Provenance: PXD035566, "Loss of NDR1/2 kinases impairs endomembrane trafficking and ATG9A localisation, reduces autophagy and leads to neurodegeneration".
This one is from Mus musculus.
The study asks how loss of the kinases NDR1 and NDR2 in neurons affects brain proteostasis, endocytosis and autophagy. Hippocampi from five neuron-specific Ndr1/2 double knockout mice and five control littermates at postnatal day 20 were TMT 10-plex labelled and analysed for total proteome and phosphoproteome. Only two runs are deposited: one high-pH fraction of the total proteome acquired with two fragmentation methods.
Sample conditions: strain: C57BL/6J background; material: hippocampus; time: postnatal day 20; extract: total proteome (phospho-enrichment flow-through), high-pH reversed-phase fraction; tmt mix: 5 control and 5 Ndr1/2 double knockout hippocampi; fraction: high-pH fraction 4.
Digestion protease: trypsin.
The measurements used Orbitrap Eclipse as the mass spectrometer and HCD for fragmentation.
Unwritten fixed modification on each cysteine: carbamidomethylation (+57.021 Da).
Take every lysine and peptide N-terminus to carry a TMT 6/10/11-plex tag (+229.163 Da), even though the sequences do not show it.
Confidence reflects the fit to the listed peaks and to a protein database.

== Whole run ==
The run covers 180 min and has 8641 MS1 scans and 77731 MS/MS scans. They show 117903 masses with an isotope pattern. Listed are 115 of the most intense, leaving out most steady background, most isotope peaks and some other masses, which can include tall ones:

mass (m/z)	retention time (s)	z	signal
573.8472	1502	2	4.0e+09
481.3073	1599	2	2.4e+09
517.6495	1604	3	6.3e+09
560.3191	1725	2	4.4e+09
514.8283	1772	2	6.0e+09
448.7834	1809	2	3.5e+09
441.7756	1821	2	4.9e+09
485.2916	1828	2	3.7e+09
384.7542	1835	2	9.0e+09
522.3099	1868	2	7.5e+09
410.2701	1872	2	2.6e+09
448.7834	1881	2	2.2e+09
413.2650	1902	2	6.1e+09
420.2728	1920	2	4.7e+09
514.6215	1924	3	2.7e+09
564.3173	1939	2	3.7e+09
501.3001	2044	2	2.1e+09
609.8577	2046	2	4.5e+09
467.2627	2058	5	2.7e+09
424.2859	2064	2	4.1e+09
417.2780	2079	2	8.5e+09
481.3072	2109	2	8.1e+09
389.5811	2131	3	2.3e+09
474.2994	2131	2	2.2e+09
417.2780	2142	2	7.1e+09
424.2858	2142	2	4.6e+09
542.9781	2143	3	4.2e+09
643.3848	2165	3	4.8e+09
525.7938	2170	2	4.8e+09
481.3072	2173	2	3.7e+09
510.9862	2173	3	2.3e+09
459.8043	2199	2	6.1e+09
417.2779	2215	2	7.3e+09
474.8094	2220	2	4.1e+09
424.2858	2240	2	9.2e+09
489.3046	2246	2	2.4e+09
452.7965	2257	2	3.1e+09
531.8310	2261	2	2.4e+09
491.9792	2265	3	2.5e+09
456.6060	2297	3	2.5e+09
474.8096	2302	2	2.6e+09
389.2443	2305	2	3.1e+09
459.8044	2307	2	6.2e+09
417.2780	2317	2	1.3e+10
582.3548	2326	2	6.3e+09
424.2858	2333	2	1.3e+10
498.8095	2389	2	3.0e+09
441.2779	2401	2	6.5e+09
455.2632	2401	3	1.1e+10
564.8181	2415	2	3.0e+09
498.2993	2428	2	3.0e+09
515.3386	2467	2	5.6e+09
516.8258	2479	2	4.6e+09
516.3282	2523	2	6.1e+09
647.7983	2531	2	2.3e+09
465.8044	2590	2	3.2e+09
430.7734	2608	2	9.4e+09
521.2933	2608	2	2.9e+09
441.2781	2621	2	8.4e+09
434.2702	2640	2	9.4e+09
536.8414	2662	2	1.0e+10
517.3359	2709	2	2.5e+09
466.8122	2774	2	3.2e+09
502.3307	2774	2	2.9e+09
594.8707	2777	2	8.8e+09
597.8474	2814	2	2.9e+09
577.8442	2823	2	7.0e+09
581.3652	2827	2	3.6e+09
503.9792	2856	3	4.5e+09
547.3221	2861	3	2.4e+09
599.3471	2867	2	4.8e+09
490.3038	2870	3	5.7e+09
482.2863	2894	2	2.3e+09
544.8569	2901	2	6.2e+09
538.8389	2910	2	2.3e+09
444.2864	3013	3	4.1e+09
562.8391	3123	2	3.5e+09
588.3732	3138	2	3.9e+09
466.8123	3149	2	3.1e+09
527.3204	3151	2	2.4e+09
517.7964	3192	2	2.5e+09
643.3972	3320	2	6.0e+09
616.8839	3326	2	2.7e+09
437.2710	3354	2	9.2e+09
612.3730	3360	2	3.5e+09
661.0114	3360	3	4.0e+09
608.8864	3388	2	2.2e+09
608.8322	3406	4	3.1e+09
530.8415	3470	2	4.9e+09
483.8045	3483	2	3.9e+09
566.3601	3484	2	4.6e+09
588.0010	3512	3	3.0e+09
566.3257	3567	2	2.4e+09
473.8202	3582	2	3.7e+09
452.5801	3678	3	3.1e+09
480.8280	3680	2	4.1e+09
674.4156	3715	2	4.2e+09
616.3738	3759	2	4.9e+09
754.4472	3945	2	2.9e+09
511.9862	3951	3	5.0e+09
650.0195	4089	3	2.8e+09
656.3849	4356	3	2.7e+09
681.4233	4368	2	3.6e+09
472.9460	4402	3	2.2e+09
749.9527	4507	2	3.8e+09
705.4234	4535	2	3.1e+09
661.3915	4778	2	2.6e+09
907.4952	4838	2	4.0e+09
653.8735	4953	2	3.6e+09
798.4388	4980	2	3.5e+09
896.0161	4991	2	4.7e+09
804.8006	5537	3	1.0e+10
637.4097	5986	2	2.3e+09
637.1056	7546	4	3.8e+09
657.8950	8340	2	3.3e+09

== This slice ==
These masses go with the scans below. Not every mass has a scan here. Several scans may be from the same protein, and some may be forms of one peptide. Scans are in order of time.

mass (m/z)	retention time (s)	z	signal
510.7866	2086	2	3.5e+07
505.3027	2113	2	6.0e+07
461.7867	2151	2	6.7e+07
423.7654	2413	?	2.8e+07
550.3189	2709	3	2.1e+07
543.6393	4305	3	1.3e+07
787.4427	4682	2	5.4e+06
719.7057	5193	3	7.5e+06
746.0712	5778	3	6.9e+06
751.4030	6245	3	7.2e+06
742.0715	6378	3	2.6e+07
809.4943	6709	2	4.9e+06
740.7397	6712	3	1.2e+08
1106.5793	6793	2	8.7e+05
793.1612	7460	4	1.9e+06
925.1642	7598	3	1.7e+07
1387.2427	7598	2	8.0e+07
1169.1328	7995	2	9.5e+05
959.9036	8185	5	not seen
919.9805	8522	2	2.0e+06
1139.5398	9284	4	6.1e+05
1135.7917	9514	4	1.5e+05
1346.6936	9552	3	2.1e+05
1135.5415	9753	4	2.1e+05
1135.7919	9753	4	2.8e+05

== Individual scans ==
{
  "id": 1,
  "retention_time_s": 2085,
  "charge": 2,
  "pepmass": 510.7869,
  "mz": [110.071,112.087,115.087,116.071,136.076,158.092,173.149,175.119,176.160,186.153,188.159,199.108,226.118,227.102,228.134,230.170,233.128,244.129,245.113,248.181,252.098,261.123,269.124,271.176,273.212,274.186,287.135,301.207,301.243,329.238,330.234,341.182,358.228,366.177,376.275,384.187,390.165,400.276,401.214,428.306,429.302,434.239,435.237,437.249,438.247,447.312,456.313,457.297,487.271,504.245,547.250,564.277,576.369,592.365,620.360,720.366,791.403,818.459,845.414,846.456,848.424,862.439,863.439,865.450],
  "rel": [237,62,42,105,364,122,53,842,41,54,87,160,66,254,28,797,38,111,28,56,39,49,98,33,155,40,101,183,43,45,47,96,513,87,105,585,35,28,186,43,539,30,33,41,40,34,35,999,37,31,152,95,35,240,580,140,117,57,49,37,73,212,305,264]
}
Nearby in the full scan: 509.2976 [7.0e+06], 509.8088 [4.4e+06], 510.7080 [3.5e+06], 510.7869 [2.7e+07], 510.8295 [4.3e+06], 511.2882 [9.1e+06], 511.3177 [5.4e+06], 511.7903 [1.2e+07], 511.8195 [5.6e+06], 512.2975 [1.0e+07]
Peptide: AGVYPER
Confidence: 99%
Peak assignments: {"112.09": "immonium R-NH3", "136.08": "immonium Y", "158.09": "y1-NH3", "175.12": "y1", "199.11": "int(PE-CO)", "227.10": "int(PE)", "230.17": "cleaved tag", "233.13": "int(YP-CO)", "261.12": "int(YP)", "273.21": "a1", "287.14": "y2-NH3", "301.21": "b1", "330.23": "a2", "358.23": "b2", "384.19": "y3-NH3", "390.17": "int(YPE)", "401.21": "y3", "429.30": "a3", "457.30": "b3", "547.25": "y4-NH3", "564.28": "y4", "592.37": "a4", "620.36": "b4", "720.37": "y6", "818.46": "a6", "846.46": "b6"}

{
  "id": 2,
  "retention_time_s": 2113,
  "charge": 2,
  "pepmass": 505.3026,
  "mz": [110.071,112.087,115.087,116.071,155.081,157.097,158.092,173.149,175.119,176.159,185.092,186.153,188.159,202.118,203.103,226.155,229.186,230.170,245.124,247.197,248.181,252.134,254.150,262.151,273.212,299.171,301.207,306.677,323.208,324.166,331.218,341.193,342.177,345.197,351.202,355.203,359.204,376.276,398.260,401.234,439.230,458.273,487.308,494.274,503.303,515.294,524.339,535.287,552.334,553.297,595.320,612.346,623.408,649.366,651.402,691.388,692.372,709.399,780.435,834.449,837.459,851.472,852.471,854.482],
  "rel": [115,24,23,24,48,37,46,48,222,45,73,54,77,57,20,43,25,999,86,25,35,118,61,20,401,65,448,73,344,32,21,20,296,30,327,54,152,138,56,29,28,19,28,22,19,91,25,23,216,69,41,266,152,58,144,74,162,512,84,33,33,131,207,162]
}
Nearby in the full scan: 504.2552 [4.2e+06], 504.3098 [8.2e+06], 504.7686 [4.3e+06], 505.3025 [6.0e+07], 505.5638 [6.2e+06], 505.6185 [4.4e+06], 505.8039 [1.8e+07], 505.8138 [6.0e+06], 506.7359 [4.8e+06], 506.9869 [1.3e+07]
Peptide: APPGVPSR
Confidence: 99%
Peak assignments: {"112.09": "immonium R-NH3", "155.08": "int(PG)", "157.10": "int(GV)", "158.09": "y1-NH3", "175.12": "y1", "185.09": "int(PS)", "230.17": "cleaved tag", "245.12": "y2-NH3", "252.13": "int(PPG)", "254.15": "int(PGV)", "262.15": "y2", "273.21": "a1", "301.21": "b1", "306.68": "y6(2+)", "341.19": "y3-H2O", "342.18": "y3-NH3", "351.20": "int(PPGV)", "355.20": "y7(2+)", "359.20": "y3", "398.26": "b2", "458.27": "y4", "515.29": "y5", "524.34": "a4", "535.29": "int(PPGVPS)", "552.33": "b4", "595.32": "y6-NH3", "612.35": "y6", "623.41": "a5", "651.40": "b5", "691.39": "y7-H2O", "692.37": "y7-NH3", "709.40": "y7"}

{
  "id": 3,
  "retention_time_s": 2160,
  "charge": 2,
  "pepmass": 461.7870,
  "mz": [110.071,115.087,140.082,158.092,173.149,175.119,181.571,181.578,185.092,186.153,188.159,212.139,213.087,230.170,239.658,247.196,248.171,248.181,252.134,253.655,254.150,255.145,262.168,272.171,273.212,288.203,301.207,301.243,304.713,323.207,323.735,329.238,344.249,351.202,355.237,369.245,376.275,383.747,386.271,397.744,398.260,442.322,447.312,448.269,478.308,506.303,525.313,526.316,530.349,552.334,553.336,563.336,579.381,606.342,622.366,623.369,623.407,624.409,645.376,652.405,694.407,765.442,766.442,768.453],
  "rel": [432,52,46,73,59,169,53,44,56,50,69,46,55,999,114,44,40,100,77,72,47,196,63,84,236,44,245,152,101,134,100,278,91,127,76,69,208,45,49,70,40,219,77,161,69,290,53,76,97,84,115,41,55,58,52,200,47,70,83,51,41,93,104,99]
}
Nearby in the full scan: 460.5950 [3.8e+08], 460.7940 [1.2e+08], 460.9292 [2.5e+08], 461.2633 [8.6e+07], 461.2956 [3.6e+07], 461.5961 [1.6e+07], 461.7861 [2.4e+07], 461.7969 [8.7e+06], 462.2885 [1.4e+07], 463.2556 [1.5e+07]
Peptide: APPGVPR
Confidence: 95%
Peak assignments: {"158.09": "y1-NH3", "175.12": "y1", "230.17": "cleaved tag", "255.15": "y2-NH3", "272.17": "y2", "273.21": "a1", "301.21": "b1", "398.26": "b2", "525.31": "y5", "552.33": "b4", "622.37": "y6"}

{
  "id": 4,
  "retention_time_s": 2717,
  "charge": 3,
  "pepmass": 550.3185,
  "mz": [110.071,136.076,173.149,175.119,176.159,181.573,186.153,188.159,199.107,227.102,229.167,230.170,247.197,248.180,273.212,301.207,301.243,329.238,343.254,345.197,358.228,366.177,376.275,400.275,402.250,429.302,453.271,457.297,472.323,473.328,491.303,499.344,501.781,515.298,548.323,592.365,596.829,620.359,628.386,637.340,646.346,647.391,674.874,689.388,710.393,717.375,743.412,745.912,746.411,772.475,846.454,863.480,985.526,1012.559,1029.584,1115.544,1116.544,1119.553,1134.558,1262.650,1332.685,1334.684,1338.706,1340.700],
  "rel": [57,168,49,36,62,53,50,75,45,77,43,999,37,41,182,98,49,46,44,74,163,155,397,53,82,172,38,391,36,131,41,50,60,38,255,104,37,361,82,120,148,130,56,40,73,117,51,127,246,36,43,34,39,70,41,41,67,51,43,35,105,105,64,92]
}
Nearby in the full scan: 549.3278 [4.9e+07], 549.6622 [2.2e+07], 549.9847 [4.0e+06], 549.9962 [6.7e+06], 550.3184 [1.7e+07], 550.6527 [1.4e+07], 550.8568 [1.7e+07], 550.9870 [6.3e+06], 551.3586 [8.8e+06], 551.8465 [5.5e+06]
Compared with scan 1, the neutral mass is about 628.37 Da heavier. The peaks in common include that scan's b1, b2, b3, b4 and b6. Shifted by that mass: scan 1's y3 to 1029.58 (y7 here).
Peptide: AGVYPERVGDK
Confidence: 99%
Peak assignments: {"136.08": "immonium Y", "199.11": "int(PE-CO)", "227.10": "int(PE)", "230.17": "cleaved tag", "273.21": "a1", "301.21": "b1", "358.23": "b2", "376.28": "y1", "402.25": "y5(2+)", "429.30": "a3", "457.30": "b3", "491.30": "y2", "501.78": "b7(2+)", "515.30": "y7(2+)", "548.32": "y3", "592.37": "a4", "596.83": "y8(2+)", "620.36": "b4", "637.34": "b10(2+)", "647.39": "y4", "674.87": "y10(2+)", "846.45": "b6", "985.53": "b7-NH3", "1012.56": "y7-NH3", "1029.58": "y7"}

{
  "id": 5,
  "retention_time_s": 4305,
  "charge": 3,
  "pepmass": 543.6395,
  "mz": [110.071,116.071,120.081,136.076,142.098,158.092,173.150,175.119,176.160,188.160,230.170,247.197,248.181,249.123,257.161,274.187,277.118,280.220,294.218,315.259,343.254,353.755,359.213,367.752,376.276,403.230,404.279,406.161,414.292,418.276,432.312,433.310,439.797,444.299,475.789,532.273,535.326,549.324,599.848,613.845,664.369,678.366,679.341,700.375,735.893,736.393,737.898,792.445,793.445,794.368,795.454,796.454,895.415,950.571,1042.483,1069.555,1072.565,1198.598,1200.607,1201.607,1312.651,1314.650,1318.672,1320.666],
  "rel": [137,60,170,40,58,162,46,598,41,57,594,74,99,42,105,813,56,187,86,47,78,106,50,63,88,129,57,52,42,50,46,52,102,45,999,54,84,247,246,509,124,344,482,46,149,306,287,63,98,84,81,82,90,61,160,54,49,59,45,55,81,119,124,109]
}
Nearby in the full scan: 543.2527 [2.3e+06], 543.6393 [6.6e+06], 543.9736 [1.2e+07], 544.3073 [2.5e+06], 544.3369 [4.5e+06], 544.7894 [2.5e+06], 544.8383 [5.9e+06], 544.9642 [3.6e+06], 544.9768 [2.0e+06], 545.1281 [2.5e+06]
Peptide: KFTDFEEVR
Confidence: 99%
Peak assignments: {"120.08": "immonium F", "158.09": "y1-NH3", "175.12": "y1", "230.17": "cleaved tag", "249.12": "int(FT)", "257.16": "y2-NH3", "274.19": "y2", "277.12": "int(FE)", "294.22": "b1(2+)", "367.75": "b2(2+)", "403.23": "y3", "406.16": "int(FEE)", "418.28": "b3(2+)", "475.79": "b4(2+)", "532.27": "y4", "549.32": "b5(2+)", "613.85": "b6(2+)", "678.37": "b7(2+)", "679.34": "y5", "794.37": "y6", "895.42": "y7", "950.57": "b4", "1042.48": "y8"}

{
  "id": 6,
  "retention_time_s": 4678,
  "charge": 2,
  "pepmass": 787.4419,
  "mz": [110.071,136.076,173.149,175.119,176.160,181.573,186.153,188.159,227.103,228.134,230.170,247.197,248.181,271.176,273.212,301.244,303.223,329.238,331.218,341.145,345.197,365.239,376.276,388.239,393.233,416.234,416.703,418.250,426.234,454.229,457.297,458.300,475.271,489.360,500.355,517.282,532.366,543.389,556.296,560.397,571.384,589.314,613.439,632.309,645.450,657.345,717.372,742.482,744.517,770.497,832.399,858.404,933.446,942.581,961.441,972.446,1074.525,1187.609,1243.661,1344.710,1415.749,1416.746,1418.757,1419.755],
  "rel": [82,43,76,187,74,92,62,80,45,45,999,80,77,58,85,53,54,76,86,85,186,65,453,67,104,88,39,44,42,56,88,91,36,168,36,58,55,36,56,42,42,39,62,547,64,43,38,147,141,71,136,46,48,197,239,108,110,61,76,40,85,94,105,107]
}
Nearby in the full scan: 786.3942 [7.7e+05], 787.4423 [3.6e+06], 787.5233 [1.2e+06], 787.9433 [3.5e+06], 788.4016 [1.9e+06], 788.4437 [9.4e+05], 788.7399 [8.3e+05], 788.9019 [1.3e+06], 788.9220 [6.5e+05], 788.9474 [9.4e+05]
Peptide: TSGNQDEILVIR
Confidence: 99%
Peak assignments: {"175.12": "y1", "230.17": "cleaved tag", "271.18": "y2-NH3", "303.22": "a1", "331.22": "b1", "418.25": "b2", "475.27": "b3", "500.36": "y4", "589.31": "b4", "613.44": "y5", "717.37": "b5", "742.48": "y6", "832.40": "b6", "933.45": "a7", "961.44": "b7", "1074.53": "b8", "1187.61": "b9", "1243.66": "y11"}

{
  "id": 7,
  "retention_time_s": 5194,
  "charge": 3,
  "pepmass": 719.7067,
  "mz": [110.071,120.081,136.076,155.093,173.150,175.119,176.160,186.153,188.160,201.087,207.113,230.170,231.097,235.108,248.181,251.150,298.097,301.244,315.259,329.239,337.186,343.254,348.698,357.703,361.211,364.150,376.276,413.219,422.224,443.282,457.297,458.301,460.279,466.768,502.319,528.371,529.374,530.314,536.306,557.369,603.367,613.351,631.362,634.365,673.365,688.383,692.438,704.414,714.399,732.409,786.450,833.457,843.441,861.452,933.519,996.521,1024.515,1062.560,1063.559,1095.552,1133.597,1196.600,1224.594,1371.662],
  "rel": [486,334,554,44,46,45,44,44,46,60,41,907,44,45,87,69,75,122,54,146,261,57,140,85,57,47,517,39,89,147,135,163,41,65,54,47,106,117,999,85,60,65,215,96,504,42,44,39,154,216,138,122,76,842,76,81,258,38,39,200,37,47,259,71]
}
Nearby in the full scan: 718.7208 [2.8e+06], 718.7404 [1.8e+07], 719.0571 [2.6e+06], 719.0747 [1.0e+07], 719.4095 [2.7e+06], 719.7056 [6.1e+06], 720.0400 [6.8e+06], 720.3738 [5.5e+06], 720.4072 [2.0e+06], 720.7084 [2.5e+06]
Peptide: VNSTTEYAEFLHCK
Confidence: 99%
Peak assignments: {"110.07": "immonium H", "120.08": "immonium F", "136.08": "immonium Y", "201.09": "int(AE)", "207.11": "int(YA-CO)", "230.17": "cleaved tag", "231.10": "int(TE)", "235.11": "int(YA)", "251.15": "int(LH)", "298.10": "int(HC)", "301.24": "a1", "329.24": "b1", "337.19": "y3(2+)", "364.15": "int(EYA)", "376.28": "y1", "443.28": "b2", "502.32": "a3", "530.31": "b3", "536.31": "y2", "603.37": "a4", "613.35": "b4-H2O", "631.36": "b4", "673.37": "y3", "704.41": "a5", "714.40": "b5-H2O", "732.41": "b5", "786.45": "y4", "833.46": "a6", "843.44": "b6-H2O", "861.45": "b6", "933.52": "y5", "996.52": "a7", "1024.52": "b7", "1062.56": "y6", "1063.56": "y6 isotope", "1095.55": "b8", "1133.60": "y7", "1196.60": "a9", "1224.59": "b9", "1371.66": "b10"}

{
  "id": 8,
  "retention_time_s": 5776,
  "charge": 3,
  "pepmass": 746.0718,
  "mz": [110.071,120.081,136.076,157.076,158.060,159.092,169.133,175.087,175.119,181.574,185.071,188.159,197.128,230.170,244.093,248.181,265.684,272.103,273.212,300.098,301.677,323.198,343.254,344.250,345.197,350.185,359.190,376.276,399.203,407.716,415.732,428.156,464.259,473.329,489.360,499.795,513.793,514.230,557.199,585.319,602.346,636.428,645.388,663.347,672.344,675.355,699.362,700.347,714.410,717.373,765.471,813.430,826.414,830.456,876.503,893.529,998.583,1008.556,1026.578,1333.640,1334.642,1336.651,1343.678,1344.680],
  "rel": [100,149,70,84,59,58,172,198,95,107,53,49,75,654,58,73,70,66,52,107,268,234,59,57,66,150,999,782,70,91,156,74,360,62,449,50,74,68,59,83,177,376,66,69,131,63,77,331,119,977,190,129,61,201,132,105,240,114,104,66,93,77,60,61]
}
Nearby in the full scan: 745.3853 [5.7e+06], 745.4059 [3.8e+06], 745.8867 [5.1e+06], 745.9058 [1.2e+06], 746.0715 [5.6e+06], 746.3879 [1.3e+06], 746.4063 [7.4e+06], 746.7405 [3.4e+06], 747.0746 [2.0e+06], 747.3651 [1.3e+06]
Peptide: RTDDIPVW[Oxidation]DQEFLK
Confidence: 75%
Peak assignments: {"120.08": "immonium F", "159.09": "immonium W", "169.13": "int(PV-CO)", "197.13": "int(PV)", "230.17": "cleaved tag", "244.09": "int(DQ)", "301.68": "b3(2+)", "350.19": "b4-H2O(2+)", "359.19": "b4(2+)", "376.28": "y1", "399.20": "int(PVW[Oxidation])", "415.73": "b5(2+)", "464.26": "b6(2+)", "489.36": "y2", "513.79": "b7(2+)", "514.23": "int(PVW[Oxidation]D)", "585.32": "b3-NH3", "602.35": "b3", "636.43": "y3", "672.34": "b9(2+)", "699.36": "b4-H2O", "700.35": "b4-NH3", "717.37": "b4", "765.47": "y4", "813.43": "b5-NH3", "830.46": "b5", "876.50": "y5-NH3", "893.53": "y5", "998.58": "a7", "1008.56": "y6", "1026.58": "b7", "1343.68": "b9", "1344.68": "b9 isotope"}

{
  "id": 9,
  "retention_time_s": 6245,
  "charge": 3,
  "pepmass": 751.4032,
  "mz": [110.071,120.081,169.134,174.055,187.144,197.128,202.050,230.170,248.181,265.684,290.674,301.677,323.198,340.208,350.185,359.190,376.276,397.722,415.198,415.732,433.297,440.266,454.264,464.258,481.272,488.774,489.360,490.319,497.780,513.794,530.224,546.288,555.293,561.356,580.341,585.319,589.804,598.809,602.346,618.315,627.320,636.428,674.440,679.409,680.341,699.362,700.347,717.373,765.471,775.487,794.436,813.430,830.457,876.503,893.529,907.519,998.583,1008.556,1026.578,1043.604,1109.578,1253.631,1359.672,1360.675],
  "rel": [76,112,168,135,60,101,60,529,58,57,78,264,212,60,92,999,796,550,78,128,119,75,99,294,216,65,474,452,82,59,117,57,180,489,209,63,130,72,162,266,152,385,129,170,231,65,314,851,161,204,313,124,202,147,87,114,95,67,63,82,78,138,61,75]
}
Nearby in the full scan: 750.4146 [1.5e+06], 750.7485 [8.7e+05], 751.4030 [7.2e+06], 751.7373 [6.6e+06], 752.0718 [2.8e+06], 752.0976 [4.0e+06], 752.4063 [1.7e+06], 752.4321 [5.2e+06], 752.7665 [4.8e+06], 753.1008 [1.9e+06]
Peptide: RTDDIPVW[Dioxidation]DQEFLK
Confidence: 90%
Peak assignments: {"120.08": "immonium F", "169.13": "int(PV-CO)", "197.13": "int(PV)", "230.17": "cleaved tag", "301.68": "b3(2+)", "350.19": "b4-H2O(2+)", "359.19": "b4(2+)", "376.28": "y1", "415.20": "int(PVW[Dioxidation])", "415.73": "b5(2+)", "464.26": "b6(2+)", "489.36": "y2", "513.79": "b7(2+)", "530.22": "int(PVW[Dioxidation]D)", "585.32": "b3-NH3", "602.35": "b3", "636.43": "y3", "680.34": "b9(2+)", "699.36": "b4-H2O", "700.35": "b4-NH3", "717.37": "b4", "765.47": "y4", "813.43": "b5-NH3", "830.46": "b5", "876.50": "y5-NH3", "893.53": "y5", "998.58": "a7", "1008.56": "y6", "1026.58": "b7", "1359.67": "b9", "1360.68": "b9 isotope"}

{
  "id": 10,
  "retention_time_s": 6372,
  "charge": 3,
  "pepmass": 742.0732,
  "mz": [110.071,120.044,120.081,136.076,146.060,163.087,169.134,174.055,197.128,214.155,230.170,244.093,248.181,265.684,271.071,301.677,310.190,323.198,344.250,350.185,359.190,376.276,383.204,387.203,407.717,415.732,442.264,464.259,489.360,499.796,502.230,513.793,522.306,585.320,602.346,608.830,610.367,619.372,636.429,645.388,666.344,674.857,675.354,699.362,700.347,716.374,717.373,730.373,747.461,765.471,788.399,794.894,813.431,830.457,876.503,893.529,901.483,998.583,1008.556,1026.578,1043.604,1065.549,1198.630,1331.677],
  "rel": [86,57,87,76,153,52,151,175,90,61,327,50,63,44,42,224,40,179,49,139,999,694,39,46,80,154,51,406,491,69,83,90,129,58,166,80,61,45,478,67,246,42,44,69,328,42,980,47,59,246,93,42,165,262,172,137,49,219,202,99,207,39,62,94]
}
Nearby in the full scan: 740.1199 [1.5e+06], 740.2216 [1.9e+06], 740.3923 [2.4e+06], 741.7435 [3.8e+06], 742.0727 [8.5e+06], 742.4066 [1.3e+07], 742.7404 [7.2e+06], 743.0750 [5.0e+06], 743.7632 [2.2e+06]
Against scan 9, this peptide measures about 27.99 Da lighter. Shared peaks include scan 9's b7, b7(2+), y1, y2, y3, y4, y5 and y6. Moved by the same mass, divided by the ion's charge: scan 9's b9 to 1331.68, b9(2+) to 666.34.
Peptide: RTDDIPVW[Trp->Kynurenin]DQEFLK
Confidence: 90%
Peak assignments: {"120.08": "immonium F", "169.13": "int(PV-CO)", "197.13": "int(PV)", "230.17": "cleaved tag", "244.09": "int(DQ)", "301.68": "b3(2+)", "350.19": "b4-H2O(2+)", "359.19": "b4(2+)", "376.28": "y1", "387.20": "int(PVW[Trp->Kynurenin])", "415.73": "b5(2+)", "464.26": "b6(2+)", "489.36": "y2", "502.23": "int(PVW[Trp->Kynurenin]D)", "513.79": "b7(2+)", "585.32": "b3-NH3", "602.35": "b3", "608.83": "b8(2+)", "636.43": "y3", "666.34": "b9(2+)", "699.36": "b4-H2O", "700.35": "b4-NH3", "717.37": "b4", "730.37": "b10(2+)", "747.46": "y4-H2O", "765.47": "y4", "794.89": "b11(2+)", "813.43": "b5-NH3", "830.46": "b5", "876.50": "y5-NH3", "893.53": "y5", "998.58": "a7", "1008.56": "y6", "1026.58": "b7", "1198.63": "y7", "1331.68": "b9"}

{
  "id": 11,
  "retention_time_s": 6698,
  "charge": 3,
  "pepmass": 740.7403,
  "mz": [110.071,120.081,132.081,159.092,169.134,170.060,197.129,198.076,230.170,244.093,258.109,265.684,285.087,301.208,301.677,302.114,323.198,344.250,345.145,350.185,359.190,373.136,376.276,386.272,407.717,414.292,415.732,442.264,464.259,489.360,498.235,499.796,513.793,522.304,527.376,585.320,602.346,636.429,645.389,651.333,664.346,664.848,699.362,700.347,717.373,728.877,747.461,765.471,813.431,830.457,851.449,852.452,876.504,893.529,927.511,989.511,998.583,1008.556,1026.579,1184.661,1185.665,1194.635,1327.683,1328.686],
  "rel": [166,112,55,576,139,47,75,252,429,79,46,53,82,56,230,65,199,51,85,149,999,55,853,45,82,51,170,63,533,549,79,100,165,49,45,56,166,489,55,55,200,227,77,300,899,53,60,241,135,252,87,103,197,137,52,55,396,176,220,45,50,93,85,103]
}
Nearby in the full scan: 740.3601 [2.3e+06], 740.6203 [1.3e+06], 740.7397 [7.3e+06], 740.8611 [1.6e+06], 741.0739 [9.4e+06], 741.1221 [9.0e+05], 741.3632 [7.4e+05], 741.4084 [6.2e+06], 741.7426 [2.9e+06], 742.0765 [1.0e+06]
Against scan 10, the neutral mass is about 4.00 Da lighter. Recurring here: that scan's b7, b7(2+), y1, y2, y3, y4, y5 and y6. Moved by the same mass, divided by the ion's charge: that scan's b9 to 1327.68, b9(2+) to 664.35, y7 to 1194.64.
Peptide: RTDDIPVWDQEFLK
Confidence: 99%
Peak assignments: {"120.08": "immonium F", "159.09": "immonium W", "169.13": "int(PV-CO)", "197.13": "int(PV)", "230.17": "cleaved tag", "244.09": "int(DQ)", "258.11": "int(QE)", "301.68": "b3(2+)", "302.11": "int(WD)", "350.19": "b4-H2O(2+)", "359.19": "b4(2+)", "373.14": "int(DQE)", "376.28": "y1", "386.27": "b1", "415.73": "b5(2+)", "464.26": "b6(2+)", "489.36": "y2", "498.24": "int(PVWD)", "513.79": "b7(2+)", "585.32": "b3-NH3", "602.35": "b3", "636.43": "y3", "664.35": "b9(2+)", "664.85": "b9(2+) isotope", "699.36": "b4-H2O", "700.35": "b4-NH3", "717.37": "b4", "747.46": "y4-H2O", "765.47": "y4", "813.43": "b5-NH3", "830.46": "b5", "876.50": "y5-NH3", "893.53": "y5", "927.51": "b6", "998.58": "a7", "1008.56": "y6", "1026.58": "b7", "1194.64": "y7", "1327.68": "b9", "1328.69": "b9 isotope"}

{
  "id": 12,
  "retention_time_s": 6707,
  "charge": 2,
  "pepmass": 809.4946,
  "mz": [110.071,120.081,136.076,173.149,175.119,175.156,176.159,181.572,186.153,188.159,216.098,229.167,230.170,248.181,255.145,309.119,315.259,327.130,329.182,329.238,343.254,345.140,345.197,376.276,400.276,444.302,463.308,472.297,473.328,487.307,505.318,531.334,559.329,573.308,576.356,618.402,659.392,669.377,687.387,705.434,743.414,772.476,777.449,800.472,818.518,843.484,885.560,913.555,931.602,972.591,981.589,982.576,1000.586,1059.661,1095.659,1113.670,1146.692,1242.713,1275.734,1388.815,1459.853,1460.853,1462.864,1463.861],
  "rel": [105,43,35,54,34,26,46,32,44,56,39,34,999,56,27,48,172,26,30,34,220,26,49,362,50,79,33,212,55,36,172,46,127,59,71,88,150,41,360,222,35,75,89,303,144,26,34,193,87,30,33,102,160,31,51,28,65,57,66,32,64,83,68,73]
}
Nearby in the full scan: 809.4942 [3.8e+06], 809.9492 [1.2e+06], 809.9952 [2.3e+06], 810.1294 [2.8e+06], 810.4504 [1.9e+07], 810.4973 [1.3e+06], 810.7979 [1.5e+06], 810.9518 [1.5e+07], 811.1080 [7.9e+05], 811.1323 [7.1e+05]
Peptide: LQ[Deamidated]SQLLSIEK
Confidence: 90%
Alternative assignments: LQ[Deamidated]SQLLSLEK (prob. 10%)
I/L variants: identical fragment masses.
Peak assignments (first sequence): {"216.10": "int(SQ)", "230.17": "cleaved tag", "315.26": "a1", "327.13": "int(Q[Deamidated]SQ-H2O)", "329.18": "int(SQL)", "343.25": "b1", "345.14": "int(Q[Deamidated]SQ)", "376.28": "y1", "444.30": "a2", "472.30": "b2", "487.31": "y2-H2O", "505.32": "y2", "531.33": "a3", "559.33": "b3", "618.40": "y3", "659.39": "a4", "669.38": "b4-H2O", "687.39": "b4", "705.43": "y4", "772.48": "a5", "800.47": "b5", "818.52": "y5", "885.56": "a6", "913.56": "b6", "931.60": "y6", "972.59": "a7", "982.58": "b7-H2O", "1000.59": "b7", "1059.66": "y7", "1095.66": "b8-H2O", "1113.67": "b8", "1146.69": "y8", "1242.71": "b9", "1275.73": "y9"}

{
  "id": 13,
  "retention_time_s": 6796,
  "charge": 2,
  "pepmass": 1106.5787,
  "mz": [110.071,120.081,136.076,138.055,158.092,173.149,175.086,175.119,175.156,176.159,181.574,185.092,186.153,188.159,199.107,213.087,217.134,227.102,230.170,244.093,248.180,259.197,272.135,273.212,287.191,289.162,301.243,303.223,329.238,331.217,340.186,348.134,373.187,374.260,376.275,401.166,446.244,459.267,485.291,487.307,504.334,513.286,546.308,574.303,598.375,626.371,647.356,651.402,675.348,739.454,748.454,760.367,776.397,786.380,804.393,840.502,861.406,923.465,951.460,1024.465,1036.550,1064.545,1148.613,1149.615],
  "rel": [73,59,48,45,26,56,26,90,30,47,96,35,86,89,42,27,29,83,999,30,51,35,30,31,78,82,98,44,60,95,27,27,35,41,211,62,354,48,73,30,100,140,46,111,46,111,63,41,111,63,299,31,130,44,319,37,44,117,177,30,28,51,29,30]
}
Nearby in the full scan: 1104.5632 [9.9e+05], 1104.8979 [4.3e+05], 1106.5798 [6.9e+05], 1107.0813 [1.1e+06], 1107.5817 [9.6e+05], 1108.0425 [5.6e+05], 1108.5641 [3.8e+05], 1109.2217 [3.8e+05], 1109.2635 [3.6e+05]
Peptide: TDQTEFIPSTDPFQK
Confidence: 99%
Peak assignments: {"120.08": "immonium F", "230.17": "cleaved tag", "303.22": "a1", "331.22": "b1", "373.19": "int(PFQ)", "376.28": "y1", "401.17": "int(PSTD)", "446.24": "b2", "487.31": "y2-NH3", "504.33": "y2", "546.31": "a3", "574.30": "b3", "647.36": "a4", "651.40": "y3", "675.35": "b4", "748.45": "y4", "776.40": "a5", "786.38": "b5-H2O", "804.39": "b5", "923.47": "a6", "951.46": "b6", "1036.55": "a7", "1064.55": "b7", "1148.61": "y8", "1149.62": "y8 isotope"}

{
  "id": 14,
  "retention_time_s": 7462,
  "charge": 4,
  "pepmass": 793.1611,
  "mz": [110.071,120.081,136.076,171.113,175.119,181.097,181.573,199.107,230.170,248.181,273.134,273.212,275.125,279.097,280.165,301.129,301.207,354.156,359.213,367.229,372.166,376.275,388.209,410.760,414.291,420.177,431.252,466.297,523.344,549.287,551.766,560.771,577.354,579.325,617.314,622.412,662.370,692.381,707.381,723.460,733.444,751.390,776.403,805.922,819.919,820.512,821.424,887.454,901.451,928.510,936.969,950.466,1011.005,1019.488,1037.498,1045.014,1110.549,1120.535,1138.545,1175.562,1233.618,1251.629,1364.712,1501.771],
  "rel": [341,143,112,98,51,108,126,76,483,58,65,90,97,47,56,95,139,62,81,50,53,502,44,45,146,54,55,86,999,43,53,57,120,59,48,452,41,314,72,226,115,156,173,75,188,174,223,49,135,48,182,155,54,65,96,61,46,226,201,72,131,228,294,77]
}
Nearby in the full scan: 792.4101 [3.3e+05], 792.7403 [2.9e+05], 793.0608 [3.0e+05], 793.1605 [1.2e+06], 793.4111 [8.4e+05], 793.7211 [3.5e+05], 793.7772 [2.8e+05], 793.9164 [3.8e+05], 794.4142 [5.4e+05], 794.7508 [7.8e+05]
Peptide: ALYDEESTIIHHYAFSENPTVFK
Confidence: 99%
Peak assignments: {"110.07": "immonium H", "120.08": "immonium F", "136.08": "immonium Y", "171.11": "int(PT-CO)", "181.10": "int(PT-H2O)", "199.11": "int(PT)", "230.17": "cleaved tag", "273.13": "int(HY-CO)", "273.21": "a1", "275.13": "int(HH)", "279.10": "int(YD)", "301.13": "int(HY)", "301.21": "b1", "372.17": "int(HYA)", "376.28": "y1", "388.21": "int(IHH)", "410.76": "y5(2+)", "414.29": "b2", "523.34": "y2", "577.35": "b3", "622.41": "y3", "692.38": "b4", "723.46": "y4", "751.39": "b11(2+)", "819.92": "b12(2+)", "820.51": "y5", "821.42": "b5", "901.45": "b13(2+)", "936.97": "b14(2+)", "950.47": "b6", "1019.49": "b7-H2O", "1037.50": "b7", "1045.01": "b16-H2O(2+)", "1110.55": "a8", "1120.54": "b8-H2O", "1138.55": "b8", "1175.56": "b18(2+)", "1233.62": "b9-H2O", "1251.63": "b9", "1364.71": "b10", "1501.77": "b11"}

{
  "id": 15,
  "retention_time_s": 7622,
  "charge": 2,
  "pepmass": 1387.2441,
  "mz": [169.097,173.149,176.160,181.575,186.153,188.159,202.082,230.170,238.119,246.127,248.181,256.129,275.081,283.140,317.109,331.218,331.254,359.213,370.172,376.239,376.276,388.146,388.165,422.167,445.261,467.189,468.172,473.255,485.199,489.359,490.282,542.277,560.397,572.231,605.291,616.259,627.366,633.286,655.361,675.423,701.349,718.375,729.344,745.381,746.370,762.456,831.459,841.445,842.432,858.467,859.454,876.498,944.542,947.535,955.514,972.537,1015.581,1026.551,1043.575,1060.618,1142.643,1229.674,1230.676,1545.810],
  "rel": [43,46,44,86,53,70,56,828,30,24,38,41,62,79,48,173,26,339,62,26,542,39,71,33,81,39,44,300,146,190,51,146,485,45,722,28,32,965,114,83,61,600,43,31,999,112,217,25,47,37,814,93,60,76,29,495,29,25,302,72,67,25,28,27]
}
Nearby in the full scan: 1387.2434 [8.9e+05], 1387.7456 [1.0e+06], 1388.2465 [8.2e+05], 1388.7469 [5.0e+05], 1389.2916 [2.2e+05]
Peptide: ENCLILAVSPANSDLANSDALK
Confidence: 99%
Peak assignments: {"169.10": "int(PA)", "202.08": "int(NS)", "230.17": "cleaved tag", "238.12": "int(SPA-H2O)", "256.13": "int(SPA)", "275.08": "int(NC)", "283.14": "int(PAN)", "317.11": "int(NSD)", "331.22": "a1", "359.21": "b1", "370.17": "int(SPAN)", "376.28": "y1", "388.15": "int(ANSD)", "388.17": "int(NCL)", "445.26": "a2", "473.26": "b2", "485.20": "int(PANSD)", "489.36": "y2", "560.40": "y3", "605.29": "a3", "616.26": "b3-NH3", "633.29": "b3", "675.42": "y4", "718.38": "a4", "729.34": "b4-NH3", "746.37": "b4", "762.46": "y5", "831.46": "a5", "841.45": "b5-H2O", "842.43": "b5-NH3", "859.45": "b5", "876.50": "y6", "944.54": "a6", "947.54": "y7", "955.51": "b6-NH3", "972.54": "b6", "1015.58": "a7", "1026.55": "b7-NH3", "1043.58": "b7", "1060.62": "y8", "1142.64": "b8", "1229.67": "b9", "1230.68": "b9 isotope"}

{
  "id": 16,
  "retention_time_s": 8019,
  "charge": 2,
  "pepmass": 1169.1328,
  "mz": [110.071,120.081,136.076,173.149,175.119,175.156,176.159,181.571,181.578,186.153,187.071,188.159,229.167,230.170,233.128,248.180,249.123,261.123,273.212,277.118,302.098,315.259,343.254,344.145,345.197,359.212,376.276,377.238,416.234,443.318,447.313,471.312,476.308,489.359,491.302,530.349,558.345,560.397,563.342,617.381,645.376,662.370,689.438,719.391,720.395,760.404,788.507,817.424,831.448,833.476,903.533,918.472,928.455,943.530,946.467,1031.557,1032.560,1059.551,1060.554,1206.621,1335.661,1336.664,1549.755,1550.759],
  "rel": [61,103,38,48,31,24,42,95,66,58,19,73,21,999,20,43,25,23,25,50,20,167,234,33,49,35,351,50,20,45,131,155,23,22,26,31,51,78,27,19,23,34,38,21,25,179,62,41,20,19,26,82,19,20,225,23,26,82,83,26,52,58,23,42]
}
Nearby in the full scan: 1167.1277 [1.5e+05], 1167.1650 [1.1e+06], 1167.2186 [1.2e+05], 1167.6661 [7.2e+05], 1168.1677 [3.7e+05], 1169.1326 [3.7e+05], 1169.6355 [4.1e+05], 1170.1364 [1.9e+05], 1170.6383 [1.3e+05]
Peptide: LQSSDGEIFEVDVEIAK
Confidence: 99%
Peak assignments: {"120.08": "immonium F", "187.07": "int(GE)", "230.17": "cleaved tag", "249.12": "int(FE-CO)", "277.12": "int(FE)", "302.10": "int(DGE)", "315.26": "a1", "343.25": "b1", "344.15": "int(EVD)", "376.28": "y1", "443.32": "a2", "447.31": "y2", "471.31": "b2", "530.35": "a3", "558.35": "b3", "560.40": "y3", "617.38": "a4", "645.38": "b4", "689.44": "y4", "760.40": "b5", "788.51": "y5", "817.42": "b6", "903.53": "y6", "918.47": "a7", "928.46": "b7-H2O", "946.47": "b7", "1031.56": "a8", "1032.56": "a8 isotope", "1059.55": "b8", "1060.55": "b8 isotope", "1206.62": "b9", "1335.66": "b10", "1336.66": "b10 isotope", "1549.76": "b12", "1550.76": "b12 isotope"}

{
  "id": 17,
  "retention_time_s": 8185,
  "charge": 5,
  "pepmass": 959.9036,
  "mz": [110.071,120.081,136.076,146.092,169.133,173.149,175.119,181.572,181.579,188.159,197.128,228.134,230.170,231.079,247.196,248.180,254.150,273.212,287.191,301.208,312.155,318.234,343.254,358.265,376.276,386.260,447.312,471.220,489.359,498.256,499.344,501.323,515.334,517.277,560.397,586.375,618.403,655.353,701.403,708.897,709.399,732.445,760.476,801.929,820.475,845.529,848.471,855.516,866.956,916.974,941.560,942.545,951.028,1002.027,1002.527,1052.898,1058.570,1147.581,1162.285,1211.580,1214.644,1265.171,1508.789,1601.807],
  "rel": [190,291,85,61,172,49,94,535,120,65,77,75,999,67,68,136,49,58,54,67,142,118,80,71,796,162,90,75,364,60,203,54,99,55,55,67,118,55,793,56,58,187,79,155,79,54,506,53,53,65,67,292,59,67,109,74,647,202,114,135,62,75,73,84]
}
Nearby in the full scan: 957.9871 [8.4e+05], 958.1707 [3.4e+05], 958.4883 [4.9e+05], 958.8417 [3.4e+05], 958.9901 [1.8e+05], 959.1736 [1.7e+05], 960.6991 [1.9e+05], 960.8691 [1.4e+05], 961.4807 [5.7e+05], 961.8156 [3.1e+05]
Peptide: GVLSDFM[Oxidation]TDVPVDPGVVHRTPVVEGLTEGEEEELRAELAK picked at isotope +1
Confidence: 90%
Peak assignments: {"110.07": "immonium H", "120.08": "immonium F", "169.13": "int(VP-CO)", "197.13": "int(VP)", "230.17": "cleaved tag", "254.15": "int(PGV)", "287.19": "b1", "312.16": "int(DVP)", "358.27": "a2", "376.28": "y1", "386.26": "b2", "447.31": "y2", "499.34": "b3", "515.33": "y7(2+)", "560.40": "y3", "586.38": "b4", "701.40": "b5", "708.90": "y10(2+)", "709.40": "y10(2+) isotope", "760.48": "y5", "801.93": "y12(2+)", "820.48": "a6", "848.47": "b6", "916.97": "y14(2+)", "1002.03": "y16(2+)", "1002.53": "y16(2+) isotope", "1058.57": "y27(3+)", "1147.58": "b9-CH4SO", "1162.29": "y30(3+)", "1211.58": "b9"}

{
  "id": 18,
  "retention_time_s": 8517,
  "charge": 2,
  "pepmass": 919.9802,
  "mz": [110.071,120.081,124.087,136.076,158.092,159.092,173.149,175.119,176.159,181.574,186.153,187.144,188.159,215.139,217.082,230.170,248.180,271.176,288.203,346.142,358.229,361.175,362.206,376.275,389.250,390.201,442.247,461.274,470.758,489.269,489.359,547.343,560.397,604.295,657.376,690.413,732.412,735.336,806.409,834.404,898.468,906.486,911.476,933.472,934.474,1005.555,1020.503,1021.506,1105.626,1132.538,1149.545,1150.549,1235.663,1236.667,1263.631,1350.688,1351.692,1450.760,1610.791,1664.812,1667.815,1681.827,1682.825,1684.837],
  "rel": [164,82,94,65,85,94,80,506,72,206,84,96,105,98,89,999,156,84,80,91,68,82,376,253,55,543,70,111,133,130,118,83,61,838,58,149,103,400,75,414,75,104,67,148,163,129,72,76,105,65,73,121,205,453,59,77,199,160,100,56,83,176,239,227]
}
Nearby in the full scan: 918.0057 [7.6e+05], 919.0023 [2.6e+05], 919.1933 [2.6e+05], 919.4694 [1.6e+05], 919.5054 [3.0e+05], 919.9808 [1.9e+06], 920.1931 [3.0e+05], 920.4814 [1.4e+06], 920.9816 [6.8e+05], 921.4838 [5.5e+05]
Peptide: CVDMVVSELTSTIR
Confidence: 99%
Peak assignments: {"158.09": "y1-NH3", "175.12": "y1", "187.14": "int(LT-CO)", "215.14": "int(LT)", "217.08": "int(SE)", "230.17": "cleaved tag", "271.18": "y2-NH3", "288.20": "y2", "346.14": "int(VDM)", "362.21": "a1", "389.25": "y3", "390.20": "b1", "461.27": "a2", "489.27": "b2", "604.30": "b3", "690.41": "y6", "735.34": "b4", "806.41": "a5", "834.40": "b5", "906.49": "y8", "933.47": "b6", "934.47": "b6 isotope", "1005.56": "y9", "1020.50": "b7", "1021.51": "b7 isotope", "1149.55": "b8", "1235.66": "y11", "1350.69": "y12"}

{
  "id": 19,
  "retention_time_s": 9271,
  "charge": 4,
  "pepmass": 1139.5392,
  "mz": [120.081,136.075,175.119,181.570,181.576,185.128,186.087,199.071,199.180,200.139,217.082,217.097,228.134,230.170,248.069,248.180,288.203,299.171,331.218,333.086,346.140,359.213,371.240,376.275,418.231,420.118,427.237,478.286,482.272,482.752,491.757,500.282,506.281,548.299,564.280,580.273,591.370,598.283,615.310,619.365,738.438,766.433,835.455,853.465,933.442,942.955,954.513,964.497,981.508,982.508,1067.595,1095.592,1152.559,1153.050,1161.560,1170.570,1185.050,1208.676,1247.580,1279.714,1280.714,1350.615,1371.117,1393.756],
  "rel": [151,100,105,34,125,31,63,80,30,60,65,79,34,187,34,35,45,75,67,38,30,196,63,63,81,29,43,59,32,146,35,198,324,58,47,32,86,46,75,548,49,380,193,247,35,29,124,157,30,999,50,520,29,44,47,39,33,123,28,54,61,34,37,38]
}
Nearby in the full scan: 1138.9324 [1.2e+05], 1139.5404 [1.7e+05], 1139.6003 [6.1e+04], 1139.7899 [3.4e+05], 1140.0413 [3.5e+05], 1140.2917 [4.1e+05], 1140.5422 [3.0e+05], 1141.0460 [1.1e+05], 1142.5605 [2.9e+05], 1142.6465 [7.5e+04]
Peptide: EFIFSELLANLYSCGDQNTLM[Oxidation]EESAEQAQRRDEM[Oxidation]LR
Confidence: 90%
Peak assignments: {"120.08": "immonium F", "136.08": "immonium Y", "175.12": "y1", "185.13": "int(LA)", "186.09": "int(AN)", "199.07": "int(SE-H2O)", "200.14": "int(NL-CO)", "217.08": "int(SE)", "228.13": "int(NL)", "230.17": "cleaved tag", "248.07": "int(SC)", "288.20": "y2", "299.17": "int(LAN)", "331.22": "a1", "333.09": "int(CGD)", "359.21": "b1", "371.24": "y3-CH4SO", "420.12": "int(SCGD)", "478.29": "a2", "500.28": "y4-CH4SO", "506.28": "b2", "564.28": "y4", "591.37": "a3", "615.31": "y5-CH4SO", "619.37": "b3", "738.44": "a4", "766.43": "b4", "835.46": "b5-H2O", "853.47": "b5", "954.51": "a6", "964.50": "b6-H2O", "982.51": "b6", "1067.60": "a7", "1095.59": "b7", "1208.68": "b8", "1279.71": "b9", "1280.71": "b9 isotope", "1350.62": "y34(3+)", "1393.76": "b10"}

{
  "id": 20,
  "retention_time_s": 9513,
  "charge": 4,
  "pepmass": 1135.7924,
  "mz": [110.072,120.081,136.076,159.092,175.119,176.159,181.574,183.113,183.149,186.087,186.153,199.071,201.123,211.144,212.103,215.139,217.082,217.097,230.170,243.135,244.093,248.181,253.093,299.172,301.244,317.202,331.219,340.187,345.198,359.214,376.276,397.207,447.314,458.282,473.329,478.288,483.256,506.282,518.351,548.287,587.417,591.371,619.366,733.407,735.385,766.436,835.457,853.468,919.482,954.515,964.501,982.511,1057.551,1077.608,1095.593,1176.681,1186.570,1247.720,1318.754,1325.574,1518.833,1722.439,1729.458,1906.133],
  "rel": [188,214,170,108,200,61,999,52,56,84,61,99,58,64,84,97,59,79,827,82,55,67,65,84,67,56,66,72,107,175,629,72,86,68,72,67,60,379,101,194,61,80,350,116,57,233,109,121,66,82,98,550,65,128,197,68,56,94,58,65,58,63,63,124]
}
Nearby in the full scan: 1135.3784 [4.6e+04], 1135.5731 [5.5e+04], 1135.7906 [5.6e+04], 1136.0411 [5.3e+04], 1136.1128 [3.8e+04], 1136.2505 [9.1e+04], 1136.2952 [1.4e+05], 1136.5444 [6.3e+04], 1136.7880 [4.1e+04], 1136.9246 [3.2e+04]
Peptide: EFIFSELLANLYSCGDQNTLM[Oxidation]EESAEQAQRRDEMLR picked at isotope +1
Confidence: 80%
Alternative assignments: EFIFSELLANLYSCGDQNTLMEESAEQAQRRDEM[Oxidation]LR picked at isotope +1 (prob. 5%)
These differ only in where the modification sits.
Peak assignments (first sequence): {"120.08": "immonium F", "136.08": "immonium Y", "175.12": "y1", "230.17": "cleaved tag", "299.17": "int(LAN)", "331.22": "a1", "359.21": "b1", "478.29": "a2", "506.28": "b2", "548.29": "y4", "591.37": "a3", "619.37": "b3", "766.44": "b4", "835.46": "b5-H2O", "853.47": "b5", "954.52": "a6", "964.50": "b6-H2O", "982.51": "b6", "1095.59": "b7"}

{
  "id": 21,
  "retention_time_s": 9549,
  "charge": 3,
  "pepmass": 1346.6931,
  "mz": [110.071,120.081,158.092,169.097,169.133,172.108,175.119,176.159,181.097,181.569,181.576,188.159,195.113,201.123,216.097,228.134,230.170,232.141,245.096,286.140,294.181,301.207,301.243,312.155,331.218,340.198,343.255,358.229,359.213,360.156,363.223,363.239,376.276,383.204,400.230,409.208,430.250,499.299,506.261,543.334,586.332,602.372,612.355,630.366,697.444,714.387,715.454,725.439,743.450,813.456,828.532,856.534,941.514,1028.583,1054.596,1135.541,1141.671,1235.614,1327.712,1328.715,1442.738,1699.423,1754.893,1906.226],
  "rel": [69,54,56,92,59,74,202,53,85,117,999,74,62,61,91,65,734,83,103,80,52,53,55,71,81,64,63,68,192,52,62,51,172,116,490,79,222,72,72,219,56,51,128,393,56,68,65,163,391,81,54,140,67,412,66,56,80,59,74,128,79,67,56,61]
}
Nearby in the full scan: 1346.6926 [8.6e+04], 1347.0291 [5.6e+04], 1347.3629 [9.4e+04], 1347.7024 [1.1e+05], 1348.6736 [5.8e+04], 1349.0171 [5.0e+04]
Peptide: EALSIIGDINTTTVSTPM[Oxidation]PPPVDDSWLQVQSVPAGR picked at isotope +1
Confidence: 75%
Alternative assignments: EALSIIGDIN[Deamidated]TTTVSTPM[Oxidation]PPPVDDSWLQVQSVPAGR (prob. 10%)
A deamidated peptide is hard to tell from a heavier isotope of the unmodified one.
Peak assignments (first sequence): {"158.09": "y1-NH3", "169.10": "int(PA)", "175.12": "y1", "195.11": "int(PP)", "201.12": "int(LS)", "216.10": "int(NT)", "228.13": "int(IN)", "230.17": "cleaved tag", "232.14": "y2", "245.10": "int(PM[Oxidation])", "286.14": "int(IGD)", "294.18": "int(PPV)", "312.16": "int(PVD)", "331.22": "a1", "359.21": "b1", "383.20": "y4-NH3", "400.23": "y4", "409.21": "int(PPVD)", "430.25": "b2", "499.30": "y5", "506.26": "int(PPPVD)", "543.33": "b3", "586.33": "y6", "602.37": "a4", "612.36": "b4-H2O", "630.37": "b4", "714.39": "y7", "715.45": "a5", "725.44": "b5-H2O", "743.45": "b5", "813.46": "y8", "856.53": "b6", "941.51": "y9", "1028.58": "b8", "1054.60": "y10", "1141.67": "b9", "1327.71": "y12", "1328.72": "y12 isotope", "1442.74": "y13"}

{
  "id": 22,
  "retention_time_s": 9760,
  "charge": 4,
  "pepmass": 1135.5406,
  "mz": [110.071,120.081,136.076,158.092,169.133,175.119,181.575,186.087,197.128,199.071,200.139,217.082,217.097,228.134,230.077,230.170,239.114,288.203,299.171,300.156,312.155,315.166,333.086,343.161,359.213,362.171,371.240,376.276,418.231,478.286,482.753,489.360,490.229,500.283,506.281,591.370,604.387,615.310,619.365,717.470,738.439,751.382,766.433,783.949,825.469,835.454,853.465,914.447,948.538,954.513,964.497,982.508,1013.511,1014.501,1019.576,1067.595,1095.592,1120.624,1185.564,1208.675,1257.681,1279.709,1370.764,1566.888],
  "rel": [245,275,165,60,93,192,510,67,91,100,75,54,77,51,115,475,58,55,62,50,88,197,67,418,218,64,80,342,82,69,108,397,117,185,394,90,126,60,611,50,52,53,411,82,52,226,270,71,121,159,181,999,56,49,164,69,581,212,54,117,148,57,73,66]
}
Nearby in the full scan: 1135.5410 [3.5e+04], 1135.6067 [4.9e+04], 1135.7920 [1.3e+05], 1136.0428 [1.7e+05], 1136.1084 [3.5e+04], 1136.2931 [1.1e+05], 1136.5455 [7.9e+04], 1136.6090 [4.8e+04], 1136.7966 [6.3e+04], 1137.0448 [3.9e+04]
Compared with scan 19, this peptide measures about 15.99 Da lighter. The peaks in common include scan 19's b4, b5, b6, b7, b8, b9, y1 and y2.
Peptide: EFIFSELLANLYSCGDQNTLM[Oxidation]EESAEQAQRRDEMLR
Confidence: 55%
Alternative assignments: EFIFSELLANLYSCGDQNTLMEESAEQAQRRDEM[Oxidation]LR (prob. 35%)
These differ only in where the modification sits.
Peak assignments (first sequence): {"120.08": "immonium F", "136.08": "immonium Y", "158.09": "y1-NH3", "175.12": "y1", "186.09": "int(AN)", "199.07": "int(SE-H2O)", "200.14": "int(NL-CO)", "217.08": "int(SE)", "228.13": "int(NL)", "230.17": "cleaved tag", "288.20": "y2", "299.17": "int(LAN)", "333.09": "int(CGD)", "359.21": "b1", "478.29": "a2", "506.28": "b2", "591.37": "a3", "619.37": "b3", "738.44": "a4", "766.43": "b4", "825.47": "a5", "835.45": "b5-H2O", "853.47": "b5", "954.51": "a6", "964.50": "b6-H2O", "982.51": "b6", "1067.60": "a7", "1095.59": "b7", "1208.68": "b8", "1279.71": "b9"}

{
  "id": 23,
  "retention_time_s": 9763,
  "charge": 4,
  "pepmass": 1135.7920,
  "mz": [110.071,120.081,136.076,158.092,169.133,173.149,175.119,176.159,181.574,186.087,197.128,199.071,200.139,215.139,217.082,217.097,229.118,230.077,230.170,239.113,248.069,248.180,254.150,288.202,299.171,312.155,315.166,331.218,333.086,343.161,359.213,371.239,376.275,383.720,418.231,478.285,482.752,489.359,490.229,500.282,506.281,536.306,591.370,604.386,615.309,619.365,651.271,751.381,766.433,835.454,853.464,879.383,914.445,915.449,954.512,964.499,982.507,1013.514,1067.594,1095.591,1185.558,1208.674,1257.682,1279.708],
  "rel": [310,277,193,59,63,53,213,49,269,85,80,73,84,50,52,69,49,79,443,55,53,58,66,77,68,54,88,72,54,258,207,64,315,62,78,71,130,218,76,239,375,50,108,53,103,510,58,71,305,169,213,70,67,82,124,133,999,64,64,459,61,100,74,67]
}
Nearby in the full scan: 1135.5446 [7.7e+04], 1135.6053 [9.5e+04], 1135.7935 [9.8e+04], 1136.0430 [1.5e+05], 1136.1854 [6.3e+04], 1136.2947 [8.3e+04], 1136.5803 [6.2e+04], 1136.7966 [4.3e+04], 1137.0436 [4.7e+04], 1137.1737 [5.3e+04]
Peptide: EFIFSELLANLYSCGDQNTLM[Oxidation]EESAEQAQRRDEMLR picked at isotope +1
Confidence: 55%
Alternative assignments: EFIFSELLANLYSCGDQNTLMEESAEQAQRRDEM[Oxidation]LR picked at isotope +1 (prob. 30%)
These differ only in where the modification sits.
Peak assignments (first sequence): {"120.08": "immonium F", "136.08": "immonium Y", "158.09": "y1-NH3", "175.12": "y1", "186.09": "int(AN)", "197.13": "int(TL-H2O)", "199.07": "int(SE-H2O)", "215.14": "int(TL)", "217.08": "int(SE)", "230.17": "cleaved tag", "248.07": "int(SC)", "288.20": "y2", "299.17": "int(LAN)", "331.22": "a1", "333.09": "int(CGD)", "359.21": "b1", "478.29": "a2", "506.28": "b2", "591.37": "a3", "619.37": "b3", "766.43": "b4", "835.45": "b5-H2O", "853.46": "b5", "954.51": "a6", "964.50": "b6-H2O", "982.51": "b6", "1067.59": "a7", "1095.59": "b7", "1208.67": "b8", "1279.71": "b9"}

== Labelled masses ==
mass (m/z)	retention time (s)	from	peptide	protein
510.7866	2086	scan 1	AGVYPER	Dnm1
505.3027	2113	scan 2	APPGVPSR	a variant or close relative of Dnm1
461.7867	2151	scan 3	APPGVPR	a variant or close relative of Dnm1
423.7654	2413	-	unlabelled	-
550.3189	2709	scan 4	AGVYPERVGDK	Dnm1
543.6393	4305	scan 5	KFTDFEEVR	Dnm1
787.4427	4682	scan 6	TSGNQDEILVIR	Dnm1
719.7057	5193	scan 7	VNSTTEYAEFLHCK	Dnm1
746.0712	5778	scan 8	RTDDIPVW[Oxidation]DQEFLK (uncertain)	Skp1, if the peptide is right
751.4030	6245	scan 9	RTDDIPVW[Dioxidation]DQEFLK	Skp1
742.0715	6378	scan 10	RTDDIPVW[Trp->Kynurenin]DQEFLK	Skp1
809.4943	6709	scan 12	LQ[Deamidated]SQLLSIEK	Dnm1 (or a close relative)
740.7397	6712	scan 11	RTDDIPVWDQEFLK	Skp1
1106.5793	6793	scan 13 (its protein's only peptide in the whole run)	TDQTEFIPSTDPFQK	Ccdc134 (rests on one peptide)
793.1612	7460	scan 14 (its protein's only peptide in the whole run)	ALYDEESTIIHHYAFSENPTVFK	B3glct (rests on one peptide)
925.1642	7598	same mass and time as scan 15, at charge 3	ENCLILAVSPANSDLANSDALK	Dnm1
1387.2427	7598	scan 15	ENCLILAVSPANSDLANSDALK	Dnm1
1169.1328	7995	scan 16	LQSSDGEIFEVDVEIAK	Skp1
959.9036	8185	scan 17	GVLSDFM[Oxidation]TDVPVDPGVVHRTPVVEGLTEGEEEELRAELAK picked at isotope +1	Tpd52l2
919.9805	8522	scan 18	CVDMVVSELTSTIR	a variant or close relative of Dnm1
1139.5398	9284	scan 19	EFIFSELLANLYSCGDQNTLM[Oxidation]EESAEQAQRRDEM[Oxidation]LR	Dnm1
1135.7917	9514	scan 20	EFIFSELLANLYSCGDQNTLM[Oxidation]EESAEQAQRRDEMLR picked at isotope +1 (site uncertain)	Dnm1
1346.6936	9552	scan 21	EALSIIGDINTTTVSTPM[Oxidation]PPPVDDSWLQVQSVPAGR picked at isotope +1 (uncertain)	Dnm1
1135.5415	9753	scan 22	EFIFSELLANLYSCGDQNTLM[Oxidation]EESAEQAQRRDEMLR (site uncertain)	Dnm1
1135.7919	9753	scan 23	EFIFSELLANLYSCGDQNTLM[Oxidation]EESAEQAQRRDEMLR picked at isotope +1 (site uncertain)	Dnm1

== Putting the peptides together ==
- Scans 1, 2, 3, 4, 5, 6, 7, 12, 15, 18, 19, 20, 21, 22 and 23: 12 peptides of Dynamin-1 (Dnm1, P39053) or of its close relatives.
- Scans 9, 10, 11 and 16: 2 peptides of S-phase kinase-associated protein 1 (Skp1, Q9WTX5). These scans cover residues 6-22 and 81-94 of its 163 residues. Scan 8 may belong here too.